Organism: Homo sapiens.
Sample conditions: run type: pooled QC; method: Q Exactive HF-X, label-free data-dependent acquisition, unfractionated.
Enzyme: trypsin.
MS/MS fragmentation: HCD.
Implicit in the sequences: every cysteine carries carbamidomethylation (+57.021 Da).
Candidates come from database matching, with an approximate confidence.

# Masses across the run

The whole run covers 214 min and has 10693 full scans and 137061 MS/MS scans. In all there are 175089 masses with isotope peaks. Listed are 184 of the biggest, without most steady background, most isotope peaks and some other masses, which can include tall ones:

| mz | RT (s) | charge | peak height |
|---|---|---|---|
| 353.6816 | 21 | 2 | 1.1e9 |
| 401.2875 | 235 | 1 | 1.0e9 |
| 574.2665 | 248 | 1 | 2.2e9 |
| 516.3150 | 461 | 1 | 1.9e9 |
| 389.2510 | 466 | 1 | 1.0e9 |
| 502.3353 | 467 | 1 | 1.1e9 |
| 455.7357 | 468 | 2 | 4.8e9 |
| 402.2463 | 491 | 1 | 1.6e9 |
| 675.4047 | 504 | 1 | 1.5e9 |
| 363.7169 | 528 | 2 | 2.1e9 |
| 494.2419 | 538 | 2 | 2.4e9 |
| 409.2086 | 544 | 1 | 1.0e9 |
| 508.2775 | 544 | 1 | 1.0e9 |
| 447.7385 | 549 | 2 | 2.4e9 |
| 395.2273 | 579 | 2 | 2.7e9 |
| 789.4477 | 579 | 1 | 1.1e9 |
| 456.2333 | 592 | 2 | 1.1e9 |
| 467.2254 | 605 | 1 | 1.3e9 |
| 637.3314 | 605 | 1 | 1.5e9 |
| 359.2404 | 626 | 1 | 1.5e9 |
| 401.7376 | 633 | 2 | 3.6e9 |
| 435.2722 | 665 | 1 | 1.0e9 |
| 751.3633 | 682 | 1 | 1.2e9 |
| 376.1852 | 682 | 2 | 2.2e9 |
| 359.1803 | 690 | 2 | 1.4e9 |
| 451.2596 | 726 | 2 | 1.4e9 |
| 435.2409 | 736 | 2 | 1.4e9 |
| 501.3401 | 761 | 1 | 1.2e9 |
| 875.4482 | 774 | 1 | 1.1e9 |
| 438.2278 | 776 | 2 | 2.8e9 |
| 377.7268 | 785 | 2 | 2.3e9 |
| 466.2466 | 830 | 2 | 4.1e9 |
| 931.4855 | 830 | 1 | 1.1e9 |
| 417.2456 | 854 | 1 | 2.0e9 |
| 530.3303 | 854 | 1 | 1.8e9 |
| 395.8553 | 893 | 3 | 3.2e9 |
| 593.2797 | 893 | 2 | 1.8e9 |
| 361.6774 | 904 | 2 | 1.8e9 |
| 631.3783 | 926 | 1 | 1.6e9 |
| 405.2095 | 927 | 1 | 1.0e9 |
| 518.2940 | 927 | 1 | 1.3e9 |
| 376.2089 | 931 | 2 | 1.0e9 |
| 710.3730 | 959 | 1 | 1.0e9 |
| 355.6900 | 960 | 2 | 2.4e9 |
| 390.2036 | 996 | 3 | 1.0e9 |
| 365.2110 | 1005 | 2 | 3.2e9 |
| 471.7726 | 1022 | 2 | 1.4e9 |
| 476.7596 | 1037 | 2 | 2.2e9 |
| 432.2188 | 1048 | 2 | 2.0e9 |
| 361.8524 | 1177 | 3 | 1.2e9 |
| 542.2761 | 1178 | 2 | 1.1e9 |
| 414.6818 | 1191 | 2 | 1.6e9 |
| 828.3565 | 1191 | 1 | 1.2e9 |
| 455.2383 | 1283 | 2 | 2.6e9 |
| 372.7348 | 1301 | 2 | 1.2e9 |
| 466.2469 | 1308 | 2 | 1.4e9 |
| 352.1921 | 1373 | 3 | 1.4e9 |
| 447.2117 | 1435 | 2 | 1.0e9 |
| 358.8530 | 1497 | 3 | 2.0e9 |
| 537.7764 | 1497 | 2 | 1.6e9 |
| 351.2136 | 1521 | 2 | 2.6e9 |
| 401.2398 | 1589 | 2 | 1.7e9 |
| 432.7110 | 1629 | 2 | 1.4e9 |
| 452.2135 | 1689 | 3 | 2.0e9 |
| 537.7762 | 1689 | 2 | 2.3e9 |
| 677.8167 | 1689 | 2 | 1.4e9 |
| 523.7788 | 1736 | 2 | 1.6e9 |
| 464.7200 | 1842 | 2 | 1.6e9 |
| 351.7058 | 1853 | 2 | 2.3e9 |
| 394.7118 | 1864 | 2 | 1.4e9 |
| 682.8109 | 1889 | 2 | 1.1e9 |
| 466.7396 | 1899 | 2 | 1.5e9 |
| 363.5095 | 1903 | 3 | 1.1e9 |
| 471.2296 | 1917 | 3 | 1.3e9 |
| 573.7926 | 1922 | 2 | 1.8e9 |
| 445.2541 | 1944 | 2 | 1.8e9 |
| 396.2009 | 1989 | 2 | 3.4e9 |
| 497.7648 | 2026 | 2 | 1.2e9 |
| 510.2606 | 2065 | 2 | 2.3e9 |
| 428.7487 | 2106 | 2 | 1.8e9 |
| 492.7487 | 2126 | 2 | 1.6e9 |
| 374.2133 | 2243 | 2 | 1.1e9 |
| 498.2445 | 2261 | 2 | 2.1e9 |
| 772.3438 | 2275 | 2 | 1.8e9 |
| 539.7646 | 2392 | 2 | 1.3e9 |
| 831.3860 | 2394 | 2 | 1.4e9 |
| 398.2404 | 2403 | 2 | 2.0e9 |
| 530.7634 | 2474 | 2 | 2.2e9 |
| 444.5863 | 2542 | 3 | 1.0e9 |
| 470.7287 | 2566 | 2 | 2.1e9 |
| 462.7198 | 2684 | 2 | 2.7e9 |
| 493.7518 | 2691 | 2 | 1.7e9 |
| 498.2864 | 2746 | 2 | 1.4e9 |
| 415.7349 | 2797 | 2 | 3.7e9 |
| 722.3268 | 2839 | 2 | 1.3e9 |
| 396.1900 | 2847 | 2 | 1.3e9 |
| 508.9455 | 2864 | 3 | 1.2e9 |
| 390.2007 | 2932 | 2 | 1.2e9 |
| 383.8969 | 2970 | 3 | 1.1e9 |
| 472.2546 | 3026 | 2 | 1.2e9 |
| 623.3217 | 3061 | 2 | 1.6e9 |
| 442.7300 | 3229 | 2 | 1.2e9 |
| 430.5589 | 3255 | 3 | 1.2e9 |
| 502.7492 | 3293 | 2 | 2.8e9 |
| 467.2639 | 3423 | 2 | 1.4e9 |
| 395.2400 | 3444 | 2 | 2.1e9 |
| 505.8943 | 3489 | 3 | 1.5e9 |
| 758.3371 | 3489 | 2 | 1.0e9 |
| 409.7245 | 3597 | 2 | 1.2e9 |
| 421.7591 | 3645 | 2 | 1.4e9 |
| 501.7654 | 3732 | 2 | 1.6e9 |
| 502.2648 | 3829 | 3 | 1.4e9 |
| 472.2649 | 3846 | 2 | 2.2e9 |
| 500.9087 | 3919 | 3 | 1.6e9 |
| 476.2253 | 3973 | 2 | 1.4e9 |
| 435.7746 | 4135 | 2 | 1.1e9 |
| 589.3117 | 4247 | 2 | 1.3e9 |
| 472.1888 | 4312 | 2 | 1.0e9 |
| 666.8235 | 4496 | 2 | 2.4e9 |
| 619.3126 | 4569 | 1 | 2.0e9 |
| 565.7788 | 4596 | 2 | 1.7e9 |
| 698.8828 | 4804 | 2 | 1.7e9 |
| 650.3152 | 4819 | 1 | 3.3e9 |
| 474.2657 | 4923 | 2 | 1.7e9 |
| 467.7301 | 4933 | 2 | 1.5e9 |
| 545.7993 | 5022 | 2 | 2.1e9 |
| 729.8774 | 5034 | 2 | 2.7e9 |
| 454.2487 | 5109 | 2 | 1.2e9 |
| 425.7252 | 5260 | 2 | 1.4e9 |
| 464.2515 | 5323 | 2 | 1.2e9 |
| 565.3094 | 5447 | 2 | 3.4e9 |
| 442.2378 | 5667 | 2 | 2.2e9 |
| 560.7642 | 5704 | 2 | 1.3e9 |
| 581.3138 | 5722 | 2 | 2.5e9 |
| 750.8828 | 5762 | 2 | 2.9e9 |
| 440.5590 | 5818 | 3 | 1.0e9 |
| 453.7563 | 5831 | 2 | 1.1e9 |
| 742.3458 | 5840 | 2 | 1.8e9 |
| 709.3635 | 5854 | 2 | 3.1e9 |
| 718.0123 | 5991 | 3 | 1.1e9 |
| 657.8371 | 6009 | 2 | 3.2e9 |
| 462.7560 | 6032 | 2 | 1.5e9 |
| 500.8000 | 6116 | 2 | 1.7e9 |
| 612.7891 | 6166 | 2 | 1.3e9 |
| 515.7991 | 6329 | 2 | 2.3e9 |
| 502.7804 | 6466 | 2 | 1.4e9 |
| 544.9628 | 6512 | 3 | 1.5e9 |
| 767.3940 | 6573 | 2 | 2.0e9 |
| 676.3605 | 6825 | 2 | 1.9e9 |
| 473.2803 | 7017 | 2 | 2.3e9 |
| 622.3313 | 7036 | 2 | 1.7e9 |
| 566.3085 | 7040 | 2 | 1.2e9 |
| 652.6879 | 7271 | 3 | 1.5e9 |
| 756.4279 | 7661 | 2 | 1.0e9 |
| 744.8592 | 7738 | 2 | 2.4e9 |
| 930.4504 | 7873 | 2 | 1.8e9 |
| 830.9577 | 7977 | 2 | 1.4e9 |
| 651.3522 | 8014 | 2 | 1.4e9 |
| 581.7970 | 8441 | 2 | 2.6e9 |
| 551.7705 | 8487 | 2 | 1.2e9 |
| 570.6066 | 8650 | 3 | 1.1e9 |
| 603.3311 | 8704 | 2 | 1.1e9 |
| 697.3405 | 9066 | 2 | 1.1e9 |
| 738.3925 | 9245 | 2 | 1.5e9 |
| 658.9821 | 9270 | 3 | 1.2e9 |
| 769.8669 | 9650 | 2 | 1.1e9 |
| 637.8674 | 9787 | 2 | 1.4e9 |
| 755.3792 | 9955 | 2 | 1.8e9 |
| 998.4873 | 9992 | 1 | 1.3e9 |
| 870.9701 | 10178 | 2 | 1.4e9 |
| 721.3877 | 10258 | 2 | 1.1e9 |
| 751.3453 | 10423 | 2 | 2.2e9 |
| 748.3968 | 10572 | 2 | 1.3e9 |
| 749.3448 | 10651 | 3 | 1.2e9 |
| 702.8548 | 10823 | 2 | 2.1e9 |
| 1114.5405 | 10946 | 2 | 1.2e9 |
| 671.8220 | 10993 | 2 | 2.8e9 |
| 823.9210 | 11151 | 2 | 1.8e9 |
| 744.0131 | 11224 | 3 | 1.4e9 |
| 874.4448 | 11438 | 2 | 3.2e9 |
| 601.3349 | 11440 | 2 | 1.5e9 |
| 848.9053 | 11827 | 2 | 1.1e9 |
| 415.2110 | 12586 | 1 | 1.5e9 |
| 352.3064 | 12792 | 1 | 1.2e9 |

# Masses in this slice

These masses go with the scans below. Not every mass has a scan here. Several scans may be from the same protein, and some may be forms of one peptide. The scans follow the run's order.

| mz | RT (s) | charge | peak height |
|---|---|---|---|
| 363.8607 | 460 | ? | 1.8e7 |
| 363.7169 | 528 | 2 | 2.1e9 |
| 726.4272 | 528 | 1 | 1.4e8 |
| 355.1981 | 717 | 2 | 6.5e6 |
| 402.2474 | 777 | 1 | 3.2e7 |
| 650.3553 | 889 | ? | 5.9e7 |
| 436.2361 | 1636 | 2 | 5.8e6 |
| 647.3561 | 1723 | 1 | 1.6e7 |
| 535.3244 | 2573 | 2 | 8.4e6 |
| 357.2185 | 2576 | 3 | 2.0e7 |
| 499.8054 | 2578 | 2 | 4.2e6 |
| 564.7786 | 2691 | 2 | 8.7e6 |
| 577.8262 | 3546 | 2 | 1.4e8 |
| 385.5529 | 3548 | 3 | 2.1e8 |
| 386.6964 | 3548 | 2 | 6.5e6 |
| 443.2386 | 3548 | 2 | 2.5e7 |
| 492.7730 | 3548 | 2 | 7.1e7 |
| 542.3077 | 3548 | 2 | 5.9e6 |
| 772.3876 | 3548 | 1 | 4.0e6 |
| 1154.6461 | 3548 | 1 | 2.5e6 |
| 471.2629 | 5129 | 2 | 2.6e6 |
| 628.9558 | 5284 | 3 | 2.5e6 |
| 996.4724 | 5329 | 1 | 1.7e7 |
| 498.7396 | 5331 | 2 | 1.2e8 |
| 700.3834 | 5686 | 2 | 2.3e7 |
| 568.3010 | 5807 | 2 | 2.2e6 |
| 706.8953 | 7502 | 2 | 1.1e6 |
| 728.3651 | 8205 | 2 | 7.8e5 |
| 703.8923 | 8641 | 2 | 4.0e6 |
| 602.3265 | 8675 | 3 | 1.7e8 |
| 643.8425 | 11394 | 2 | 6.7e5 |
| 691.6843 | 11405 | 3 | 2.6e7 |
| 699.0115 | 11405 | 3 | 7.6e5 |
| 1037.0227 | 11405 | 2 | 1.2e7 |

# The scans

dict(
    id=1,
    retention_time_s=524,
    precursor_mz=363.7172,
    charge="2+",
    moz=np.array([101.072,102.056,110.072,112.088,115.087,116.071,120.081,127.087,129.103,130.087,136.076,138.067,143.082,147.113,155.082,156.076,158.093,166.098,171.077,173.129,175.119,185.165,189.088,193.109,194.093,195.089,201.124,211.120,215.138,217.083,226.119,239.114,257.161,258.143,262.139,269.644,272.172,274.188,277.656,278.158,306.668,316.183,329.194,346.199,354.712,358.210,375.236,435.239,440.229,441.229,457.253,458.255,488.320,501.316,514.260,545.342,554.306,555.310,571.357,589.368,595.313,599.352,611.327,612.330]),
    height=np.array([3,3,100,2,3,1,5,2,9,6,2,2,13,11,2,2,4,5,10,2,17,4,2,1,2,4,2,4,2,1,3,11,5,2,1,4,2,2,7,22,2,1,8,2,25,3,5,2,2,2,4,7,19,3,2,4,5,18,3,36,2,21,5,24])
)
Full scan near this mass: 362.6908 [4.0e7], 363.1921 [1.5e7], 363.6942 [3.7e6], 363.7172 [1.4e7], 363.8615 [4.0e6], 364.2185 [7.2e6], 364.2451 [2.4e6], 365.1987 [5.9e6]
Peak assignments: 175.119 is y1+ +R, 274.188 is y2+ +V, 501.316 is y5+ +GLG, 226.119 is b3+ +GAP, 158.093 is y1-NH3+, 257.161 is y2-NH3+, 435.239 is b6-H2O+, 101.072 is a2+, 354.712 is prec-H2O++, 112.088 is imm R-NH3
Call: GAPGLGVR
Chance of being right: 0.85

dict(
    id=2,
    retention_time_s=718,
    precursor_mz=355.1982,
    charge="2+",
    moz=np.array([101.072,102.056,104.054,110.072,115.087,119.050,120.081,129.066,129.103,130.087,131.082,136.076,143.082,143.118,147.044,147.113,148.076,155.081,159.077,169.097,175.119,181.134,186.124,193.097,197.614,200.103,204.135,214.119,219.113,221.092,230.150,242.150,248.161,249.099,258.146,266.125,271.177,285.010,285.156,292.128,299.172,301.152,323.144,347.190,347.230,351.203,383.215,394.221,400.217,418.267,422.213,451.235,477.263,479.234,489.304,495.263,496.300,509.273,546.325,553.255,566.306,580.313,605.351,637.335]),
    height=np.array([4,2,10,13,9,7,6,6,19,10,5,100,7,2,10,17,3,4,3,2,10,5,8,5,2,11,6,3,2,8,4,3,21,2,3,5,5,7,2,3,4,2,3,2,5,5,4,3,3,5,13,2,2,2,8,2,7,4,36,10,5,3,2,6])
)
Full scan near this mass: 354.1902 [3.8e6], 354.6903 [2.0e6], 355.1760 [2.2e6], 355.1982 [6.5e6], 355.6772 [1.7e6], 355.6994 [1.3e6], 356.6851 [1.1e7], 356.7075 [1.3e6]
Peak assignments: 147.113 is y1+ +K, 248.161 is y2+ +T, 347.230 is y3+ +V, 418.267 is y4+ +A, 489.304 is y5+ +A, 546.325 is y6+ +G, 221.092 is b2+ +YG, 292.128 is b3+ +A, 129.103 is y1-H2O+, 130.087 is y1-NH3+, 230.150 is y2-H2O+, 193.097 is a2+, 101.072 is int GA-CO, 115.087 is int AA-CO, 129.066 is int GA, 143.082 is int AA, 200.103 is int GAA, 242.150 is int AAV, 299.172 is int GAAV, 136.076 is imm Y
Call: YGAAVTK
Chance of being right: 0.99

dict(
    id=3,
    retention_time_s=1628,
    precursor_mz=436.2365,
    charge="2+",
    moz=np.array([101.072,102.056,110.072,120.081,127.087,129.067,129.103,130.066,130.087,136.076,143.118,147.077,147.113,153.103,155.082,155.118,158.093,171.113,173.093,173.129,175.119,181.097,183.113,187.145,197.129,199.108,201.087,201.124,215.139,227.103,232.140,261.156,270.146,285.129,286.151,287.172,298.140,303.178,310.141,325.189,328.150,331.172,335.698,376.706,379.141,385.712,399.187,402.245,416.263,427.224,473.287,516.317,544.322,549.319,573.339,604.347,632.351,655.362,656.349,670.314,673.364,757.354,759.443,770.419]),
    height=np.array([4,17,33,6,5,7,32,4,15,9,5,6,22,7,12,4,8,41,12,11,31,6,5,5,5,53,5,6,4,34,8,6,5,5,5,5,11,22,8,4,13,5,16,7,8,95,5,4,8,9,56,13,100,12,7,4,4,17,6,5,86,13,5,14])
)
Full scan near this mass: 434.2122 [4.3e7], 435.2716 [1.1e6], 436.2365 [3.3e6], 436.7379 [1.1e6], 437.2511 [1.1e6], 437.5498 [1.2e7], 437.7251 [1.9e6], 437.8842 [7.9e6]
Peak assignments: 175.119 is y1+ +R, 232.140 is y2+ +G, 303.178 is y3+ +A, 416.263 is y4+ +L, 473.287 is y5+ +G, 544.322 is y6+ +A, 673.364 is y7+ +E, 770.419 is y8+ +P, 385.712 is y8++, 199.108 is b2+ +TP, 328.150 is b3+ +E, 399.187 is b4+ +A, 158.093 is y1-NH3+, 286.151 is y3-NH3+, 376.706 is y8-H2O++, 181.097 is b2-H2O+, 310.141 is b3-H2O+, 171.113 is a2+, 101.072 is int AG-CO, 129.067 is int AG, 173.093 is int EA-CO, 201.087 is int EA, 227.103 is int PE, 298.140 is int PEA, 102.056 is imm E
Call: TPEAGLAGR
Chance of being right: 0.99

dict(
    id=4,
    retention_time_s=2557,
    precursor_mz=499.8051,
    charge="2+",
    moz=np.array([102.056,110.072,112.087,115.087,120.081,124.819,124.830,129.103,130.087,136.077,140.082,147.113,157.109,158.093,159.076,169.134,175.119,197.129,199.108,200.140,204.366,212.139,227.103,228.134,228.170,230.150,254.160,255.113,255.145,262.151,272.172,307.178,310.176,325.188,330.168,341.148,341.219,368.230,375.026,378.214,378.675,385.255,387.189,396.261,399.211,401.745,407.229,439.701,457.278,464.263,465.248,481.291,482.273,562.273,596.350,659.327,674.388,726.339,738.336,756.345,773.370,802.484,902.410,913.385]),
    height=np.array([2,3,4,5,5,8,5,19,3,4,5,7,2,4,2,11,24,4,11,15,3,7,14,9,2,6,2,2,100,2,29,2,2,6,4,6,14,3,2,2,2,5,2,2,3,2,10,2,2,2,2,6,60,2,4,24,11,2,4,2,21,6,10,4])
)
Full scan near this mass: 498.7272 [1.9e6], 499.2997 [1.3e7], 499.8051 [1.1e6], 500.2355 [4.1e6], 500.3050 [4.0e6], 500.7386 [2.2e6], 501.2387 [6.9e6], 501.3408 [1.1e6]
Peak assignments: 147.113 is y1+ +K, 310.176 is y2+ +Y, 407.229 is y3+ +P, 674.388 is y6+ +PGI, 802.484 is y7+ +K, 401.745 is y7++, 197.129 is b2+ +PV, 129.103 is y1-H2O+, 130.087 is y1-NH3+, 169.134 is a2+, 136.077 is imm Y
Call: PVKPGIPYK
Chance of being right: 0.75

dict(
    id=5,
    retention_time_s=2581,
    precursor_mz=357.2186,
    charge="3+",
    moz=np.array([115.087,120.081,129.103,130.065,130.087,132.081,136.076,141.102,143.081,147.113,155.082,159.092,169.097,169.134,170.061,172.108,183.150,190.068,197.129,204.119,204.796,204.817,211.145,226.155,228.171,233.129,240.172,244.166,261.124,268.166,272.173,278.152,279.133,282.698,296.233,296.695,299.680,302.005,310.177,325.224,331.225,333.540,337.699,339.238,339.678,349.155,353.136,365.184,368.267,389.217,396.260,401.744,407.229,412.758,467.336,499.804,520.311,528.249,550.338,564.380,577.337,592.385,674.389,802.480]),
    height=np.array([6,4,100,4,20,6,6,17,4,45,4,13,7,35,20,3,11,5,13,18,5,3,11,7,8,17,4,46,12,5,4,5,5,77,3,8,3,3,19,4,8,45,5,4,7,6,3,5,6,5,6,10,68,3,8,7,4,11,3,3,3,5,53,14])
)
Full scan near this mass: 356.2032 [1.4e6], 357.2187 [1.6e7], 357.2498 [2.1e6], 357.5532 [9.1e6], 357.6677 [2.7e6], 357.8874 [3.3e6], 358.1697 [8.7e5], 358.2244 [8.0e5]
Peak assignments: 147.113 is y1+ +K, 310.177 is y2+ +Y, 407.229 is y3+ +P, 204.119 is y3++, 520.311 is y4+ +I, 577.337 is y5+ +G, 674.389 is y6+ +P, 337.699 is y6++, 802.480 is y7+ +K, 401.744 is y7++, 499.804 is y9++ +PV, 333.540 is y9+++, 169.097 is b2+ +AP, 268.166 is b3+ +V, 396.260 is b4+ +K, 550.338 is b6+ +PG, 129.103 is y1-H2O+, 130.087 is y1-NH3+, 389.217 is y3-H2O+, 141.102 is a2+, 240.172 is a3+, 368.267 is a4+, 325.224 is int PVK, 592.385 is int PVKPGI, 136.076 is imm Y
Call: APVKPGIPYK
Chance of being right: 0.99

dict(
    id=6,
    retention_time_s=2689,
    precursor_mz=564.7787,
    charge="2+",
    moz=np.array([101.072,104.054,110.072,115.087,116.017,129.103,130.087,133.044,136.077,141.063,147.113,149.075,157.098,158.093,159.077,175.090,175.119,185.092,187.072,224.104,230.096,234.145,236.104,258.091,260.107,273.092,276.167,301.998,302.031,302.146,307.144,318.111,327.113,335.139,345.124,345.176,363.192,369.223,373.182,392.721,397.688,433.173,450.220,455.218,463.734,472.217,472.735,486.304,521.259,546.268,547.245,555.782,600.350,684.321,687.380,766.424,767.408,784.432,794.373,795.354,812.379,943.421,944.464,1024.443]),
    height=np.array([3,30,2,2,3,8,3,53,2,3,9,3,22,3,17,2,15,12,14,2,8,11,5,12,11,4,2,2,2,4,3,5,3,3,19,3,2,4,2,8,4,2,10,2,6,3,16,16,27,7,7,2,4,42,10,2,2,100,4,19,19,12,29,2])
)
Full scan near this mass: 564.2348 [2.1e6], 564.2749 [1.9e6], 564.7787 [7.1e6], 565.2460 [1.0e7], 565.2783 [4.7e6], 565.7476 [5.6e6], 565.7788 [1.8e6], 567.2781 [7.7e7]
Peak assignments: 175.119 is y1+ +R, 276.167 is y2+ +T, 486.304 is y4+ +PI, 600.350 is y5+ +N, 687.380 is y6+ +S, 784.432 is y7+ +P, 392.721 is y7++, 944.464 is y8+ +C, 472.735 is y8++, 521.259 is y9++ +P, 185.092 is b2+ +SP, 345.124 is b3+ +C, 158.093 is y1-NH3+, 766.424 is y7-H2O+, 767.408 is y7-NH3+, 463.734 is y8-H2O++, 327.113 is b3-H2O+, 157.098 is a2+, 230.096 is int PC-CO, 258.091 is int PC, 133.044 is imm C(cam)
Call: SPCPSNPITR
Chance of being right: 0.99

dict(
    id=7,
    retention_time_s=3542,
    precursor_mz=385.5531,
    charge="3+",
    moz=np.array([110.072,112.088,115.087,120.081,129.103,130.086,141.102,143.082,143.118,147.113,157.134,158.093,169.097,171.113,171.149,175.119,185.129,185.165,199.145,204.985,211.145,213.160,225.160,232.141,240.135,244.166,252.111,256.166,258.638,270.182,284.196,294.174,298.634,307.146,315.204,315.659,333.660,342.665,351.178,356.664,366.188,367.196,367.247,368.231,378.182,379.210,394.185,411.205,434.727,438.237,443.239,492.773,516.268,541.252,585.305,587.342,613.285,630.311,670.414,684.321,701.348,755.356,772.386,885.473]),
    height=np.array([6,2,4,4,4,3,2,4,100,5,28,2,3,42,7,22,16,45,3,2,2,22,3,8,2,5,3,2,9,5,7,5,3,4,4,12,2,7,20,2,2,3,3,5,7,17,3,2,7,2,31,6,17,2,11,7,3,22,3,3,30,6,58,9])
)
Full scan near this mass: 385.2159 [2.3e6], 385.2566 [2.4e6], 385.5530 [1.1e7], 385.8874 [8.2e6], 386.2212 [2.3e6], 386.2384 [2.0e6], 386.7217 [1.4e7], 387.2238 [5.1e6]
Peak assignments: 175.119 is y1+ +R, 232.141 is y2+ +G, 379.210 is y3+ +F, 516.268 is y4+ +H, 258.638 is y4++, 630.311 is y5+ +N, 315.659 is y5++, 701.348 is y6+ +A, 351.178 is y6++, 772.386 is y7+ +A, 885.473 is y8+ +L, 443.239 is y8++, 492.773 is y9++ +V, 171.113 is b2+ +AV, 270.182 is b3+ +V, 158.093 is y1-NH3+, 613.285 is y5-NH3+, 307.146 is y5-NH3++, 684.321 is y6-NH3+, 342.665 is y6-NH3++, 755.356 is y7-NH3+, 378.182 is y7-NH3++, 434.727 is y8-NH3++, 143.118 is a2+, 115.087 is int AA-CO, 143.082 is int AA, 157.134 is int LA-CO, 171.149 is int VV-CO, 185.129 is int LA, 185.165 is int VL-CO, 199.145 is int VV, 213.160 is int VL, 252.111 is int NH, 256.166 is int LAA, 284.196 is int VLA, 394.185 is int AANH, 110.072 is imm H, 112.088 is imm R-NH3, 120.081 is imm F
Call: AVVLAANHFGR
Chance of being right: 0.99

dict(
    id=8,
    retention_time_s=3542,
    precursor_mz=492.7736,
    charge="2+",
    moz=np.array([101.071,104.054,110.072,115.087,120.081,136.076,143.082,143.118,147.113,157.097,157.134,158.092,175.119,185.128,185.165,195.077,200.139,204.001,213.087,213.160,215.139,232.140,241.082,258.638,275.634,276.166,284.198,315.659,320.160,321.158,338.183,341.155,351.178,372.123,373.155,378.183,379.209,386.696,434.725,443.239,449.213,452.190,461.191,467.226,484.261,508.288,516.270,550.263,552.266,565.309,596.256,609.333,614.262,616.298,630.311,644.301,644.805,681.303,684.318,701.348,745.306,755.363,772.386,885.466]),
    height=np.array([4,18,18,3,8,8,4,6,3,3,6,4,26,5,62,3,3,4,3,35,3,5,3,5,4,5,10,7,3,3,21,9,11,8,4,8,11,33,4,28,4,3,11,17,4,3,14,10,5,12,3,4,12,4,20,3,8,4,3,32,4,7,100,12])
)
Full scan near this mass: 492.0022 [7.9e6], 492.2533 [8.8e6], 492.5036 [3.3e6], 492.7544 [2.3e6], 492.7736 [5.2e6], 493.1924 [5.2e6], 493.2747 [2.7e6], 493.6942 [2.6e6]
Against scan 7, the neutral mass is about 170.10 Da lighter. The two peak together, so the shorter may have broken off the longer in the ion source. Shared peaks include scan 7's y4++, y5+, y5++, y6+, y6++, y7+, y8+ and y8++.
Peak assignments: 175.119 is y1+ +R, 232.140 is y2+ +G, 379.209 is y3+ +F, 516.270 is y4+ +H, 258.638 is y4++, 630.311 is y5+ +N, 315.659 is y5++, 701.348 is y6+ +A, 351.178 is y6++, 772.386 is y7+ +A, 386.696 is y7++, 885.466 is y8+ +L, 443.239 is y8++, 213.160 is b2+ +VL, 284.198 is b3+ +A, 158.092 is y1-NH3+, 684.318 is y6-NH3+, 755.363 is y7-NH3+, 378.183 is y7-NH3++, 434.725 is y8-NH3++, 185.165 is a2+, 484.261 is prec-NH3++, 115.087 is int AA-CO, 143.082 is int AA, 157.134 is int LA-CO, 185.128 is int LA, 110.072 is imm H, 120.081 is imm F
Call: VLAANHFGR
Chance of being right: 0.99

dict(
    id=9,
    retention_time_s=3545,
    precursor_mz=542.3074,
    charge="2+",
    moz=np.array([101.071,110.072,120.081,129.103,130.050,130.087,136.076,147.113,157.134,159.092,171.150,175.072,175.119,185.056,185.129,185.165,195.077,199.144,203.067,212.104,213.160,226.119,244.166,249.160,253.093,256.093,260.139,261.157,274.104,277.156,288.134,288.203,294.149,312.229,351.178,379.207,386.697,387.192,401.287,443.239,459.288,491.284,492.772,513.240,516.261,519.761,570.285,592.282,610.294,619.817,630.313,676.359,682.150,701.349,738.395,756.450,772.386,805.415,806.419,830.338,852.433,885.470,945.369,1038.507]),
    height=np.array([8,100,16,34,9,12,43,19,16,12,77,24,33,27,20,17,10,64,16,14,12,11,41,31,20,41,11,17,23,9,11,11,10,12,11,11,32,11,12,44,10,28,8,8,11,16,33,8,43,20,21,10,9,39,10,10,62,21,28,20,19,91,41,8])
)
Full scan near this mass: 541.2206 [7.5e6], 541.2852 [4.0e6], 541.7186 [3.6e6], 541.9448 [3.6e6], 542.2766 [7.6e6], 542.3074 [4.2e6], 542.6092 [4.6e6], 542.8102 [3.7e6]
Relative to scan 7, the neutral mass is about 71.04 Da lighter. The two peak together, so the shorter may have broken off the longer in the ion source. Recurring here: scan 7's y3+, y5+, y6+, y6++, y7+, y8+, y8++ and y9++. Shifted by that mass: scan 7's b3+ to 199.144 (b2+ here).
Peak assignments: 175.119 is y1+ +R, 379.207 is y3+ +FG, 630.313 is y5+ +NH, 701.349 is y6+ +A, 351.178 is y6++, 772.386 is y7+ +A, 386.697 is y7++, 885.470 is y8+ +L, 443.239 is y8++, 492.772 is y9++ +V, 199.144 is b2+ +VV, 312.229 is b3+ +L, 171.150 is a2+, 157.134 is int LA-CO, 185.129 is int LA, 185.165 is int VL-CO, 213.160 is int VL, 110.072 is imm H, 120.081 is imm F
Call: VVLAANHFGR
Chance of being right: 0.99

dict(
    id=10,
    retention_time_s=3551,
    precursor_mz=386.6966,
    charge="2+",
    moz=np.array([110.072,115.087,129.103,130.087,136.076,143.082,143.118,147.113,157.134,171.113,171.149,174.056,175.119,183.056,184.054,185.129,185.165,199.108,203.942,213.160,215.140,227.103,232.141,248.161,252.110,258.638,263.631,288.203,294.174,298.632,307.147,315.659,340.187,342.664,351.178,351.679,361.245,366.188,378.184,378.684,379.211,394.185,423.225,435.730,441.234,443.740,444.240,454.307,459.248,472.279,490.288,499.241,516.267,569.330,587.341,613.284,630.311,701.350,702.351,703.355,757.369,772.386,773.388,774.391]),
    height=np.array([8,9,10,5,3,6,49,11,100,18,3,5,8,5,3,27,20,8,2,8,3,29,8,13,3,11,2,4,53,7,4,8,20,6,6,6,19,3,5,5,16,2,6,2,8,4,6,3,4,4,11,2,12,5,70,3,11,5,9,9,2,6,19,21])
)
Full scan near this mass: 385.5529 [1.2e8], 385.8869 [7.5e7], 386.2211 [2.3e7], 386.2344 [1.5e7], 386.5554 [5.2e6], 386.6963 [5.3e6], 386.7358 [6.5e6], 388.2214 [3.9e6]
Compared with scan 8, the neutral mass is about 212.15 Da lighter. The two peak together, so the shorter may have broken off the longer in the ion source. Shared peaks include that scan's y2+, y3+, y4+, y4++, y5+, y5++, y6+ and y6++.
Peak assignments: 175.119 is y1+ +R, 232.141 is y2+ +G, 379.211 is y3+ +F, 516.267 is y4+ +H, 258.638 is y4++, 630.311 is y5+ +N, 315.659 is y5++, 701.350 is y6+ +A, 351.178 is y6++, 143.082 is b2+ +AA, 394.185 is b4+ +NH, 499.241 is y4-NH3+, 613.284 is y5-NH3+, 307.147 is y5-NH3++, 342.664 is y6-NH3++, 115.087 is a2+, 366.188 is a4+, 378.184 is prec-NH3++, 772.386 is prec+, 110.072 is imm H
Call: AANHFGR
Chance of being right: 0.99

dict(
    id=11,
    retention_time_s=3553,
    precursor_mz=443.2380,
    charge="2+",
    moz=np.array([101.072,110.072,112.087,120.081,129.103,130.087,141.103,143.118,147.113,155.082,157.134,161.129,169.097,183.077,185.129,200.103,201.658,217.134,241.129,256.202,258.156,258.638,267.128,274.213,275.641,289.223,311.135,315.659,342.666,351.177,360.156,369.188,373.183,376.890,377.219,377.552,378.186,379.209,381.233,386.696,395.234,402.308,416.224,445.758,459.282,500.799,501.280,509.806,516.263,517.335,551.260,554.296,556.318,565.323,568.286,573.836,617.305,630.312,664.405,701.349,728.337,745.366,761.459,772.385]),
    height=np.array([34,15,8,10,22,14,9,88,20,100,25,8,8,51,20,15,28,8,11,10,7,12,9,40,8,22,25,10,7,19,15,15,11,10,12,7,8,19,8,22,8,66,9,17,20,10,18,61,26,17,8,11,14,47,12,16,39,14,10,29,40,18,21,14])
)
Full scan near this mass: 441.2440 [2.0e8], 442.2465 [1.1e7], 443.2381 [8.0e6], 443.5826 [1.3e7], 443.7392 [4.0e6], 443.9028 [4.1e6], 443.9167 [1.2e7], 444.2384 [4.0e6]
Compared with scan 8, the neutral mass is about 99.07 Da lighter. The two peak together, so the shorter may have broken off the longer in the ion source. Recurring here: scan 8's y4+, y4++, y5+, y5++, y6+, y6++, y7+ and y7++. Moved by the same mass: that scan's b3+ to 185.129 (b2+ here).
Peak assignments: 379.209 is y3+ +FGR, 516.263 is y4+ +H, 258.638 is y4++, 630.312 is y5+ +N, 315.659 is y5++, 701.349 is y6+ +A, 351.177 is y6++, 772.385 is y7+ +A, 386.696 is y7++, 185.129 is b2+ +LA, 342.666 is y6-NH3++, 378.186 is y7-NH3++, 157.134 is a2+, 110.072 is imm H, 112.087 is imm R-NH3, 120.081 is imm F
Call: LAANHFGR
Chance of being right: 0.98

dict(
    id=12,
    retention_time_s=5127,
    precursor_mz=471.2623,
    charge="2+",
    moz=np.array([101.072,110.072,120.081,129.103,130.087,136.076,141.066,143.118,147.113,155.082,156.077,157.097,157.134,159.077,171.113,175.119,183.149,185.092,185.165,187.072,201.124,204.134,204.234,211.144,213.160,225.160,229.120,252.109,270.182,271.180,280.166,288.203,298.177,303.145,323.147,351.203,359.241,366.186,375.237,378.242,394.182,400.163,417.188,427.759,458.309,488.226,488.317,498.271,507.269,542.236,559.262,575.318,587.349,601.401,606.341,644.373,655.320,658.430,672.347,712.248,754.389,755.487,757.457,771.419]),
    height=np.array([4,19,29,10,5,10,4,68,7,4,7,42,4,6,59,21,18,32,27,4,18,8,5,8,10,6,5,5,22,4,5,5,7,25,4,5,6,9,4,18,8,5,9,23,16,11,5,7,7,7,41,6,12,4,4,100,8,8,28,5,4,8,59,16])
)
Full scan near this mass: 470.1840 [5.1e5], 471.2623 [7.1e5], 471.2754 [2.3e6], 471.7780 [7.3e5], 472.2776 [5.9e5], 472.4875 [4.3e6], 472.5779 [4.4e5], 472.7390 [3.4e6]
Against scan 7, this peptide measures about 213.13 Da lighter. Shared peaks include that scan's b2+ and b3+. Moved by the same mass: scan 7's y4+ to 303.145 (y2+ here), y5+ to 417.188 (y3+ here), y6+ to 488.226 (y4+ here), y7+ to 559.262 (y5+ here), y8+ to 672.347 (y6+ here).
Peak assignments: 303.145 is y2+ +HF, 417.188 is y3+ +N, 488.226 is y4+ +A, 559.262 is y5+ +A, 672.347 is y6+ +L, 771.419 is y7+ +V, 171.113 is b2+ +AV, 270.182 is b3+ +V, 400.163 is y3-NH3+, 542.236 is y5-NH3+, 655.320 is y6-NH3+, 754.389 is y7-NH3+, 143.118 is a2+, 323.147 is int ANH, 394.182 is int AANH, 110.072 is imm H, 120.081 is imm F
Call: AVVLAANHF
Chance of being right: 0.99

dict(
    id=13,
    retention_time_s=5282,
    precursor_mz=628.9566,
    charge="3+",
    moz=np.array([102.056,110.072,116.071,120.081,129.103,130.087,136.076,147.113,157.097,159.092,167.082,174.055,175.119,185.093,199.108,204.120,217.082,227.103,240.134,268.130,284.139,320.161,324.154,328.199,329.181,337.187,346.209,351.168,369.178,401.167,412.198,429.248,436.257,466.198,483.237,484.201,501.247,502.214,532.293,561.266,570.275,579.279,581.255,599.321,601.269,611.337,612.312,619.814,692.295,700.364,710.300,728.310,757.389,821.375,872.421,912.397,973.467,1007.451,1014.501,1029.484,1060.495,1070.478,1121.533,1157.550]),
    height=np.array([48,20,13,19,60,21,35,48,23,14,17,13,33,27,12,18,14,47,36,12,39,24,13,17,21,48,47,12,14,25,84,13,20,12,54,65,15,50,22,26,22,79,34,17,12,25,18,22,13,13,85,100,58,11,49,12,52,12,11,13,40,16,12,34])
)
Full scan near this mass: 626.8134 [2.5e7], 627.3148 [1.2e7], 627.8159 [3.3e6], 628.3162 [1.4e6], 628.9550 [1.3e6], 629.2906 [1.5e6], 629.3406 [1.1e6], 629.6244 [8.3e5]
Peak assignments: 147.113 is y1+ +K, 337.187 is y2+ +W[+3.9949], 436.257 is y3+ +V, 599.321 is y4+ +Y, 700.364 is y5+ +T, 757.389 is y6+ +G, 872.421 is y7+ +D, 973.467 is y8+ +T, 1060.495 is y9+ +S, 1157.550 is y10+ +P, 579.279 is y10++, 502.214 is b4+, 728.310 is b6+ +PE, 912.397 is b8+ +PS, 129.103 is y1-H2O+, 130.087 is y1-NH3+, 320.161 is y2-NH3+, 570.275 is y10-H2O++, 240.134 is b2-H2O+, 369.178 is b3-H2O+, 185.093 is b3-H2O++, 484.201 is b4-H2O+, 581.255 is b5-H2O+, 710.300 is b6-H2O+, 102.056 is a1+, 199.108 is int PE-CO, 217.082 is int TD, 227.103 is int PE, 324.154 is int PEP, 401.167 is int PSTD, 136.076 is imm Y, 159.092 is imm W
Call: EKEDPEPSTDGTYVW[+3.9949]K
Chance of being right: 0.90

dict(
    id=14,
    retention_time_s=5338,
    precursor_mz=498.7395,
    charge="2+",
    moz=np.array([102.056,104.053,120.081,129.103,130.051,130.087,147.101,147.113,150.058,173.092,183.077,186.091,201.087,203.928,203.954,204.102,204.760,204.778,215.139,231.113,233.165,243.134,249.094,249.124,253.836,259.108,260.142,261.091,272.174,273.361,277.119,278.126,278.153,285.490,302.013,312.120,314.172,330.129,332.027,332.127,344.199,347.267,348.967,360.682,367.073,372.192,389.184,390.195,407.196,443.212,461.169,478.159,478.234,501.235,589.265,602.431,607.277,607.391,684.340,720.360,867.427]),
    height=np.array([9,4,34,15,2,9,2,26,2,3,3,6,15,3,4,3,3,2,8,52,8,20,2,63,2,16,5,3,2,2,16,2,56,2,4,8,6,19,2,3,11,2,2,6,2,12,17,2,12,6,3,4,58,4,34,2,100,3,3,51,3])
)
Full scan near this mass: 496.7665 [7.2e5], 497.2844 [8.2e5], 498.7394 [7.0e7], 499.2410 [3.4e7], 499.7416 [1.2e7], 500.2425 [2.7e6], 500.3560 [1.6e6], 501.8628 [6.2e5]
Peak assignments: 147.113 is y1+ +K, 278.153 is y2+ +M, 407.196 is y3+ +E, 478.234 is y4+ +A, 607.277 is y5+ +E, 720.360 is y6+ +I, 360.682 is y6++, 867.427 is y7+ +F, 277.119 is b2+ +EF, 129.103 is y1-H2O+, 130.087 is y1-NH3+, 260.142 is y2-H2O+, 389.184 is y3-H2O+, 589.265 is y5-H2O+, 259.108 is b2-H2O+, 372.192 is b3-H2O+, 501.235 is b4-H2O+, 102.056 is a1+, 249.124 is a2+, 173.092 is int EA-CO, 183.077 is int EA-H2O, 201.087 is int EA, 215.139 is int IE-CO, 243.134 is int IE, 261.091 is int EM, 312.120 is int EAE-H2O, 314.172 is int IEA, 330.129 is int EAE, 332.127 is int AEM, 443.212 is int IEAE, 461.169 is int EAEM, 104.053 is imm M, 120.081 is imm F
Call: EFIEAEMK
Chance of being right: 0.99

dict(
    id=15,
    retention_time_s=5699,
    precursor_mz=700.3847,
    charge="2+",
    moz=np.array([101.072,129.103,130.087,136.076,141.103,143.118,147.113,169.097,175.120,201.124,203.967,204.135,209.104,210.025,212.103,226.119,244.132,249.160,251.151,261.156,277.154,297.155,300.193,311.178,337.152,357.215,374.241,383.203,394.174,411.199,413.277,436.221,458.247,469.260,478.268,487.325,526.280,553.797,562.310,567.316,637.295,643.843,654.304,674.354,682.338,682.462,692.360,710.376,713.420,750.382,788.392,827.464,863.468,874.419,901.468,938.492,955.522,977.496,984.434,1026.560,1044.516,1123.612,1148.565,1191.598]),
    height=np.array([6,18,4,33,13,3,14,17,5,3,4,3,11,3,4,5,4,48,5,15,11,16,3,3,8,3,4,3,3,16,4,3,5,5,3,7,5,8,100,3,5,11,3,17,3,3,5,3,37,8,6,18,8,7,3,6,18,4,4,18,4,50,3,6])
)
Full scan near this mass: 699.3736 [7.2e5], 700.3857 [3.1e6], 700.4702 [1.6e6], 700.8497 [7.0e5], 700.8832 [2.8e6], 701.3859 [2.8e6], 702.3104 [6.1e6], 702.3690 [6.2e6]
Peak assignments: 147.113 is y1+ +K, 261.156 is y2+ +N, 374.241 is y3+ +L, 487.325 is y4+ +L, 713.420 is y6+ +PE, 357.215 is y6++, 827.464 is y7+ +N, 955.522 is y8+ +Q, 478.268 is y8++, 1026.560 is y9+ +A, 1123.612 is y10+ +P, 562.310 is y10++, 643.843 is y11++ +Y, 277.154 is b2+ +IY, 129.103 is y1-H2O+, 130.087 is y1-NH3+, 244.132 is y2-NH3+, 938.492 is y8-NH3+, 469.260 is y8-H2O++, 553.797 is y10-NH3++, 249.160 is a2+, 141.103 is int PA-CO, 169.097 is int PA, 212.103 is int NP, 297.155 is int PAQ, 411.199 is int PAQN, 567.316 is int PELLN, 637.295 is int PAQNPE, 101.072 is imm Q, 136.076 is imm Y
Call: IYPAQNPELLNK
Chance of being right: 0.99

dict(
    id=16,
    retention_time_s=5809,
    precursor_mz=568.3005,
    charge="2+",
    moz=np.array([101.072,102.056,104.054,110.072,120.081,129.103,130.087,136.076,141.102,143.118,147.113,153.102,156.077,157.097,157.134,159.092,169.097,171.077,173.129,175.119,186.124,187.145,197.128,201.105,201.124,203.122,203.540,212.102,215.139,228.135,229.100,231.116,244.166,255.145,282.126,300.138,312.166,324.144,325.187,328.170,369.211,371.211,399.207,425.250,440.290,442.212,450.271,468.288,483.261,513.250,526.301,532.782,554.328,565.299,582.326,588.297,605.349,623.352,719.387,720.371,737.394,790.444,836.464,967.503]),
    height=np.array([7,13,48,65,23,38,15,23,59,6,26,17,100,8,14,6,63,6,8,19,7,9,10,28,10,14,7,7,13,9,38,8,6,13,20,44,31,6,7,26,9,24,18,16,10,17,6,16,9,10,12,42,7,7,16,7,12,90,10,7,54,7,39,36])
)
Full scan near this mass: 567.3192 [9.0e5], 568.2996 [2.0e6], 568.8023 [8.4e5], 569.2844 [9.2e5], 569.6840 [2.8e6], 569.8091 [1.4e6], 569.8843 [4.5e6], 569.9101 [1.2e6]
Peak assignments: 156.077 is y1+ +H, 255.145 is y2+ +V, 312.166 is y3+ +G, 425.250 is y4+ +L, 526.301 is y5+ +T, 623.352 is y6+ +P, 737.394 is y7+ +N, 836.464 is y8+ +V, 967.503 is y9+ +M, 532.782 is y10++ +P, 169.097 is b2+ +AP, 300.138 is b3+ +M, 399.207 is b4+ +V, 513.250 is b5+ +N, 719.387 is y7-H2O+, 720.371 is y7-NH3+, 282.126 is b3-H2O+, 141.102 is a2+, 371.211 is a4+, 129.103 is int GV-CO, 157.097 is int GV, 187.145 is int TL-CO, 197.128 is int TL-H2O, 201.105 is int PM-CO, 203.122 is int MV-CO, 212.102 is int NP, 215.139 is int TL, 229.100 is int PM, 231.116 is int MV, 328.170 is int PMV, 369.211 is int PTLG, 442.212 is int PMVN, 104.054 is imm M, 110.072 is imm H
Call: APMVNPTLGVH
Chance of being right: 0.99

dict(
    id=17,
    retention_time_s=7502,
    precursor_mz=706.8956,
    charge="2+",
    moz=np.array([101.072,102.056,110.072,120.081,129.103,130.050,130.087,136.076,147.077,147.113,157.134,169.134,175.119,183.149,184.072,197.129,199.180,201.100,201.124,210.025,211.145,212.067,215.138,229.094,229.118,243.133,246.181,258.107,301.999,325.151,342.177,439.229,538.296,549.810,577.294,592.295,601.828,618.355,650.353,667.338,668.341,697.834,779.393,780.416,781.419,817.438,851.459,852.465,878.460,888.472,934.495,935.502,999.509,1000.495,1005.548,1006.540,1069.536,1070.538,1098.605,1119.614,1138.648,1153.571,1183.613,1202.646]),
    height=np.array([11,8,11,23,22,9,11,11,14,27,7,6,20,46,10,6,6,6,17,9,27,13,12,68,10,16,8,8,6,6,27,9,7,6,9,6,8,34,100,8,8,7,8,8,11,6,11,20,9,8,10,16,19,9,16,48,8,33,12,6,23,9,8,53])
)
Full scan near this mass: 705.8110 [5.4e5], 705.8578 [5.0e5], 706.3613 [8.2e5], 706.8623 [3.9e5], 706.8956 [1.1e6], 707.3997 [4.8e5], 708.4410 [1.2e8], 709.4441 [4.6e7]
Peak assignments: 147.113 is y1+ +K, 246.181 is y2+ +V, 779.393 is y7+, 878.460 is y8+ +V, 1202.646 is y11+ +PVQ, 601.828 is y11++, 650.353 is y12++ +P, 211.145 is b2+ +LP, 852.465 is b8+, 129.103 is y1-H2O+, 130.087 is y1-NH3+, 1138.648 is y11-CH4SO+, 618.355 is y12-CH4SO++, 183.149 is a2+, 101.072 is imm Q
Call: LPPVQVAM[+15.9949]DSLVK
Chance of being right: 0.99
Likely also present: NNIAM[+15.9949]ALEVTYR (2+), giving 175.119 is y1+, 229.094 is b2+, 342.177 is b3+, 439.229 is y3+, 538.296 is y4+, 667.338 is y5+, 851.459 is y7+, 1069.536 is y9+

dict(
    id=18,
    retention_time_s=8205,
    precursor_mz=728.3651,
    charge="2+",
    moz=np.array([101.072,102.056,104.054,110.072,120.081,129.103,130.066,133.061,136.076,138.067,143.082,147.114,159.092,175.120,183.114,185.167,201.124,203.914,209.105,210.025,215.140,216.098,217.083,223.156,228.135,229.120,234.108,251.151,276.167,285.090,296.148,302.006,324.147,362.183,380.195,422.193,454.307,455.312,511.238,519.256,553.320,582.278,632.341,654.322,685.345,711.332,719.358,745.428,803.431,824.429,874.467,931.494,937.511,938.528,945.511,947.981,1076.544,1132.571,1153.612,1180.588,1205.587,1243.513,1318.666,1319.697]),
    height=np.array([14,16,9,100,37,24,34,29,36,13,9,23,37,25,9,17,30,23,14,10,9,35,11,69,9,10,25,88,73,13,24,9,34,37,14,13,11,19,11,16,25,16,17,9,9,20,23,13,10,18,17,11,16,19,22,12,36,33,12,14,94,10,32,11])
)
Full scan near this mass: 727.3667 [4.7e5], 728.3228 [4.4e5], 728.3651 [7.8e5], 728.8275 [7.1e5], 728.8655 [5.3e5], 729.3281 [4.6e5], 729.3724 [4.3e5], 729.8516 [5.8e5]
Peak assignments: 175.120 is y1+ +R, 276.167 is y2+ +T, 519.256 is y5+ +GAD, 632.341 is y6+ +L, 745.428 is y7+ +I, 874.467 is y8+ +E, 945.511 is y9+ +A, 1076.544 is y10+ +M, 1205.587 is y11+ +E, 1318.666 is y12+ +L, 251.151 is b2+ +HL, 380.195 is b3+ +E, 511.238 is b4+ +M, 582.278 is b5+ +A, 1180.588 is b11+, 362.183 is b3-H2O+, 223.156 is a2+, 719.358 is prec-H2O++, 217.083 is int DT, 102.056 is imm E, 104.054 is imm M, 110.072 is imm H
Call: HLEMAEILGADTR
Chance of being right: 0.99

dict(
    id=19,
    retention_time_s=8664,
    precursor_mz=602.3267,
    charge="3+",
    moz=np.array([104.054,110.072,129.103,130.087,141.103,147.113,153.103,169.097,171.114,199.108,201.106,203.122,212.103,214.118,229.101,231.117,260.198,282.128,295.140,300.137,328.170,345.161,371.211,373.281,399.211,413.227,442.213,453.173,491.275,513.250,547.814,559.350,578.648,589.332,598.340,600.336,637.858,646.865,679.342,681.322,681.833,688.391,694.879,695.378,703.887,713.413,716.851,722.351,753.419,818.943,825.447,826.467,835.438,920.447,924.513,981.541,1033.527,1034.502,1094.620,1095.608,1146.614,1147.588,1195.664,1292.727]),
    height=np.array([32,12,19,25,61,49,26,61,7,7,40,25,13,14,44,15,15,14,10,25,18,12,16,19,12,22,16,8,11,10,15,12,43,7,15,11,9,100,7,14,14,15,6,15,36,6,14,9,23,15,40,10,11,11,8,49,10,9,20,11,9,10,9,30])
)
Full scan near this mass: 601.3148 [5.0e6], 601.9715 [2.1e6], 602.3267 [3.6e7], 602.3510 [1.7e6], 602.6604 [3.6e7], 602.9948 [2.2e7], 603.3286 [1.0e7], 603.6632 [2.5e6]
Against scan 16, this peptide measures about 669.37 Da heavier. Recurring here: scan 16's b2+, b3+, b4+ and b5+. Moved by the same mass: that scan's y1+ to 825.447 (y7+ here), y2+ to 924.513 (y8+ here), y3+ to 981.541 (y9+ here), y4+ to 1094.620 (y10+ here), y5+ to 1195.664 (y11+ here).
Peak assignments: 147.113 is y1+ +K, 260.198 is y2+ +L, 373.281 is y3+ +L, 559.350 is y5+ +AD, 688.391 is y6+ +E, 825.447 is y7+ +H, 413.227 is y7++, 924.513 is y8+ +V, 981.541 is y9+ +G, 491.275 is y9++, 1094.620 is y10+ +L, 547.814 is y10++, 1195.664 is y11+ +T, 598.340 is y11++, 1292.727 is y12+ +P, 646.865 is y12++, 703.887 is y13++ +N, 753.419 is y14++ +V, 818.943 is y15++ +M, 578.648 is y16+++ +P, 169.097 is b2+ +AP, 300.137 is b3+ +M, 399.211 is b4+ +V, 513.250 is b5+ +N, 716.851 is b14++, 129.103 is y1-H2O+, 130.087 is y1-NH3+, 589.332 is y11-H2O++, 637.858 is y12-H2O++, 694.879 is y13-H2O++, 695.378 is y13-NH3++, 282.128 is b3-H2O+, 141.103 is a2+, 371.211 is a4+, 171.114 is int LG, 199.108 is int PT, 201.106 is int PM-CO, 203.122 is int MV-CO, 212.103 is int NP, 214.118 is int VN, 229.101 is int PM, 231.117 is int MV, 328.170 is int PMV, 345.161 is int MVN, 442.213 is int PMVN, 453.173 is int HEAD, 104.054 is imm M, 110.072 is imm H
Call: APMVNPTLGVHEADLLK
Chance of being right: 0.99

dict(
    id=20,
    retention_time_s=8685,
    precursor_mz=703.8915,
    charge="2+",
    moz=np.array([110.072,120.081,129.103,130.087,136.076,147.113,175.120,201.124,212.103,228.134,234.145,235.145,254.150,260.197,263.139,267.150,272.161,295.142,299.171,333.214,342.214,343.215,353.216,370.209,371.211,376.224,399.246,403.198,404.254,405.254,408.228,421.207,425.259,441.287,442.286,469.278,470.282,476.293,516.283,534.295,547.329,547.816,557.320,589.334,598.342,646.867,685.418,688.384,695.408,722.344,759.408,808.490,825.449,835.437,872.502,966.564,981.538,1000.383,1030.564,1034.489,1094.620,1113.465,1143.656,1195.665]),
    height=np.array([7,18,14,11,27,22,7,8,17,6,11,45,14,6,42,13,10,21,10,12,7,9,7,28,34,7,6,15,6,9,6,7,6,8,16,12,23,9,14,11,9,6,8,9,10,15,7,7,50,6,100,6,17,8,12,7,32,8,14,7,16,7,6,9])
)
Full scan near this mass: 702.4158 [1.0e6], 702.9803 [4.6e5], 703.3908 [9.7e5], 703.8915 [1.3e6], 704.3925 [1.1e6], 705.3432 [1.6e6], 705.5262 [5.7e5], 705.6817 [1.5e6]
Against scan 19, this peptide measures about 398.19 Da lighter. Recurring here: that scan's y6+, y7+, y9+, y10+, y10++, y11+, y11++ and y12++.
Peak assignments: 147.113 is y1+ +K, 260.197 is y2+ +L, 688.384 is y6+, 825.449 is y7+ +H, 981.538 is y9+ +GV, 1094.620 is y10+ +L, 547.816 is y10++, 1195.665 is y11+ +T, 598.342 is y11++, 646.867 is y12++ +P, 212.103 is b2+ +NP, 1034.489 is b10+, 129.103 is y1-H2O+, 130.087 is y1-NH3+, 589.334 is y11-H2O++, 295.142 is b3-H2O+, 408.228 is b4-H2O+, 254.150 is int TLG-H2O, 272.161 is int TLG, 110.072 is imm H
Call: NPTLGVHEADLLK
Chance of being right: 0.90

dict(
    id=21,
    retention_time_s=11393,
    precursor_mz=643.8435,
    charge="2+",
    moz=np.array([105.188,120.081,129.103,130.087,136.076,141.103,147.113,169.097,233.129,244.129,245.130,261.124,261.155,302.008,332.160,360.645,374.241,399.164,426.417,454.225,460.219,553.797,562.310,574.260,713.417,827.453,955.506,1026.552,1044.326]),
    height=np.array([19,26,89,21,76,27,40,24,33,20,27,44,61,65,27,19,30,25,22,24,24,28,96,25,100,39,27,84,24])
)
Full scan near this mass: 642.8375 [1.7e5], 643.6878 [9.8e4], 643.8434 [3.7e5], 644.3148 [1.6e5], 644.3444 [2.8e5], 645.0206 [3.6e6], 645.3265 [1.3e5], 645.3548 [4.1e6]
Against scan 15, the neutral mass is about 113.08 Da lighter. Shared peaks include scan 15's y1+, y2+, y3+, y6+, y7+, y8+, y9+ and y10++.
Peak assignments: 147.113 is y1+ +K, 261.155 is y2+ +N, 374.241 is y3+ +L, 713.417 is y6+ +PEL, 827.453 is y7+ +N, 955.506 is y8+ +Q, 1026.552 is y9+ +A, 562.310 is y10++ +P, 261.124 is b2+ +YP, 332.160 is b3+ +A, 460.219 is b4+ +Q, 574.260 is b5+ +N, 129.103 is y1-H2O+, 130.087 is y1-NH3+, 244.129 is y2-NH3+, 553.797 is y10-NH3++, 233.129 is a2+, 141.103 is int PA-CO, 169.097 is int PA, 454.225 is int NPEL, 136.076 is imm Y
Call: YPAQNPELLNK
Chance of being right: 0.99

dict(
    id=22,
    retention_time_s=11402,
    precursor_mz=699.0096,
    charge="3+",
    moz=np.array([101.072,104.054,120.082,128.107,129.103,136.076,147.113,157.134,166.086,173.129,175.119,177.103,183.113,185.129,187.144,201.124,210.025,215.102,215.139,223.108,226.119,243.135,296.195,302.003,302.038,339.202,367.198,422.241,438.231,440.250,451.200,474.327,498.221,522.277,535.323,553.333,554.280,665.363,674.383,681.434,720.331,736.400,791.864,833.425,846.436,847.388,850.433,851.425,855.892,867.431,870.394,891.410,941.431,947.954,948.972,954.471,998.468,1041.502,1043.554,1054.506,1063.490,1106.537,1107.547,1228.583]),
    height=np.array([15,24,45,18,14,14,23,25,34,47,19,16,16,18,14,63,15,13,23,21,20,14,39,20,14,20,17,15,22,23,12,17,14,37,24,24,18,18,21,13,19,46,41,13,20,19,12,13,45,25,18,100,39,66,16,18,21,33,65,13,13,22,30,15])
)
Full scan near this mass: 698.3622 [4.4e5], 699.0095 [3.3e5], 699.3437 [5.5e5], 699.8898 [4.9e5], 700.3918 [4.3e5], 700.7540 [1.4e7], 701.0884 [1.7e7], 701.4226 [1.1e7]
Peak assignments: 147.113 is y1+ +K, 367.198 is y3+ +GY, 438.231 is y4+ +A, 665.363 is y6+ +NI, 736.400 is y7+ +A, 867.431 is y8+ +M, 954.471 is y9+ +S, 1041.502 is y10+ +S, 791.864 is y15++, 855.892 is y16++ +Q, 891.410 is y17++ +A, 947.954 is y18++ +I, 998.468 is y19++ +T, 201.124 is b2+ +VT, 870.394 is b8+, 941.431 is b9+ +A, 1054.506 is b10+ +L, 1228.583 is b12+ +SS, 129.103 is y1-H2O+, 847.388 is y16-NH3++, 183.113 is b2-H2O+, 296.195 is b3-H2O+, 173.129 is a2+, 157.134 is int IA-CO, 185.129 is int IA, 187.144 is int TI-CO, 215.139 is int TI, 101.072 is imm Q, 104.054 is imm M, 136.076 is imm Y
Call: VTIAQGYDALSSMANIAGYK with a sodium ion in place of a proton (+21.982 Da); the site is not settled
Chance of being right: 0.90

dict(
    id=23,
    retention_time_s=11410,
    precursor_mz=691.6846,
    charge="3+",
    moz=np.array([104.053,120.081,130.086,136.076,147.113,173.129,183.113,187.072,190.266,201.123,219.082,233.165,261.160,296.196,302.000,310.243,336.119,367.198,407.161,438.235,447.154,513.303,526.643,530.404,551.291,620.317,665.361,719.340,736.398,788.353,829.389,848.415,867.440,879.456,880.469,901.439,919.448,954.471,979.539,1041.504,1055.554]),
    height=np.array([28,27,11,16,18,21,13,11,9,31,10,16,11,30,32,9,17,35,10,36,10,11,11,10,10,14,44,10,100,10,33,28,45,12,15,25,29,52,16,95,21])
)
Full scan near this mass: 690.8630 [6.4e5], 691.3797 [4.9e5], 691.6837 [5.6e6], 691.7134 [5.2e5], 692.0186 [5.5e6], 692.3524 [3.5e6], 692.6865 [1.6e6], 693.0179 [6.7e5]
Against scan 22, this peptide measures about 21.97 Da lighter. The peaks in common include scan 22's y1+, y3+, y4+, y6+, y7+, y8+, y9+ and y10+. Shifted by that mass: scan 22's b8+ to 848.415, b9+ to 919.448.
Peak assignments: 147.113 is y1+ +K, 367.198 is y3+ +GY, 438.235 is y4+ +A, 665.361 is y6+ +NI, 736.398 is y7+ +A, 867.440 is y8+ +M, 954.471 is y9+ +S, 1041.504 is y10+ +S, 201.123 is b2+ +VT, 513.303 is b5+ +IAQ, 848.415 is b8+ +GYD, 919.448 is b9+ +A, 130.086 is y1-NH3+, 183.113 is b2-H2O+, 296.196 is b3-H2O+, 901.439 is b9-H2O+, 173.129 is a2+, 187.072 is int DA, 219.082 is int SM, 336.119 is int GYD, 104.053 is imm M, 136.076 is imm Y
Call: VTIAQGYDALSSMANIAGYK
Chance of being right: 0.99

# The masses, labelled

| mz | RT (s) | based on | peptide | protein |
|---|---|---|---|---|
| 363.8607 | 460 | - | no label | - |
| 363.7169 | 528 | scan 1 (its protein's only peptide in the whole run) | GAPGLGVR | PKDREJ (rests on one peptide) |
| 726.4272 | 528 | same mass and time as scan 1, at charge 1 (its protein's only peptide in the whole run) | GAPGLGVR | PKDREJ (rests on one peptide) |
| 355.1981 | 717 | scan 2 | YGAAVTK | ADHFE1 |
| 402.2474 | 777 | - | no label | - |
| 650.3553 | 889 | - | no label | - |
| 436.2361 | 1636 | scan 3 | TPEAGLAGR | FBLIM1 |
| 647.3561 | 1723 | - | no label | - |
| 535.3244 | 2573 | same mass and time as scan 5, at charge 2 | APVKPGIPYK | NNT |
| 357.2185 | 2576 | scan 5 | APVKPGIPYK | NNT |
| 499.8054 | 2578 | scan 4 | PVKPGIPYK (uncertain) | NNT, if the peptide is right |
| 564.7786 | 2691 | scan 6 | SPCPSNPITR | ADHFE1 |
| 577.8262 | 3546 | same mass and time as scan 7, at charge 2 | AVVLAANHFGR | NNT |
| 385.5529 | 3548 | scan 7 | AVVLAANHFGR | NNT |
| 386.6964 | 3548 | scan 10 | AANHFGR | NNT |
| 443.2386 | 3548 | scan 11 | LAANHFGR | NNT |
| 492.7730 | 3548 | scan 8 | VLAANHFGR | NNT |
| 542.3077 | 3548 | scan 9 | VVLAANHFGR | NNT |
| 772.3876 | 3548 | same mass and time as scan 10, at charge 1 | AANHFGR | NNT |
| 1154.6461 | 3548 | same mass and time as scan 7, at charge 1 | AVVLAANHFGR | NNT |
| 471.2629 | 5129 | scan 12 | AVVLAANHF | NNT |
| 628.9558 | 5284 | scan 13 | EKEDPEPSTDGTYVW[+3.9949]K | PCYOX1 |
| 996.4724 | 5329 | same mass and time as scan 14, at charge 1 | EFIEAEMK | NNT |
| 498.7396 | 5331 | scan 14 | EFIEAEMK | NNT |
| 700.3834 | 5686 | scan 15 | IYPAQNPELLNK | NNT |
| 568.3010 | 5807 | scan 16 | APMVNPTLGVH | NNT |
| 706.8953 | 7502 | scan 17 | LPPVQVAM[+15.9949]DSLVK | ADHFE1 |
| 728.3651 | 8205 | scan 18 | HLEMAEILGADTR | ADHFE1 |
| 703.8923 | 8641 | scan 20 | NPTLGVHEADLLK | NNT |
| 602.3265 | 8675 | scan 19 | APMVNPTLGVHEADLLK | NNT |
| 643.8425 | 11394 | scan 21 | YPAQNPELLNK | NNT |
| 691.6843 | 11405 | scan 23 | VTIAQGYDALSSMANIAGYK | NNT |
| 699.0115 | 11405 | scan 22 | VTIAQGYDALSSMANIAGYK with a sodium ion in place of a proton (+21.982 Da) (unlocalised) | NNT |
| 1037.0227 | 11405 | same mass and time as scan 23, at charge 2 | VTIAQGYDALSSMANIAGYK | NNT |

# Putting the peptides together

- Scans 2, 6, 17 and 18: 4 peptides of Hydroxyacid-oxoacid transhydrogenase, mitochondrial (ADHFE1, Q8IWW8). These scans cover residues 56-62, 87-99, 260-269 and 380-392 of its 467 residues.
- Scans 5, 7, 8, 9, 10, 11, 12, 14, 15, 16, 19, 20, 21, 22 and 23: 14 peptides of NAD(P) transhydrogenase, mitochondrial (NNT, Q13423). These scans cover residues 46-55, 130-146, 155-166, 183-213 and 295-302 of its 1086 residues. Scan 4 may belong here too.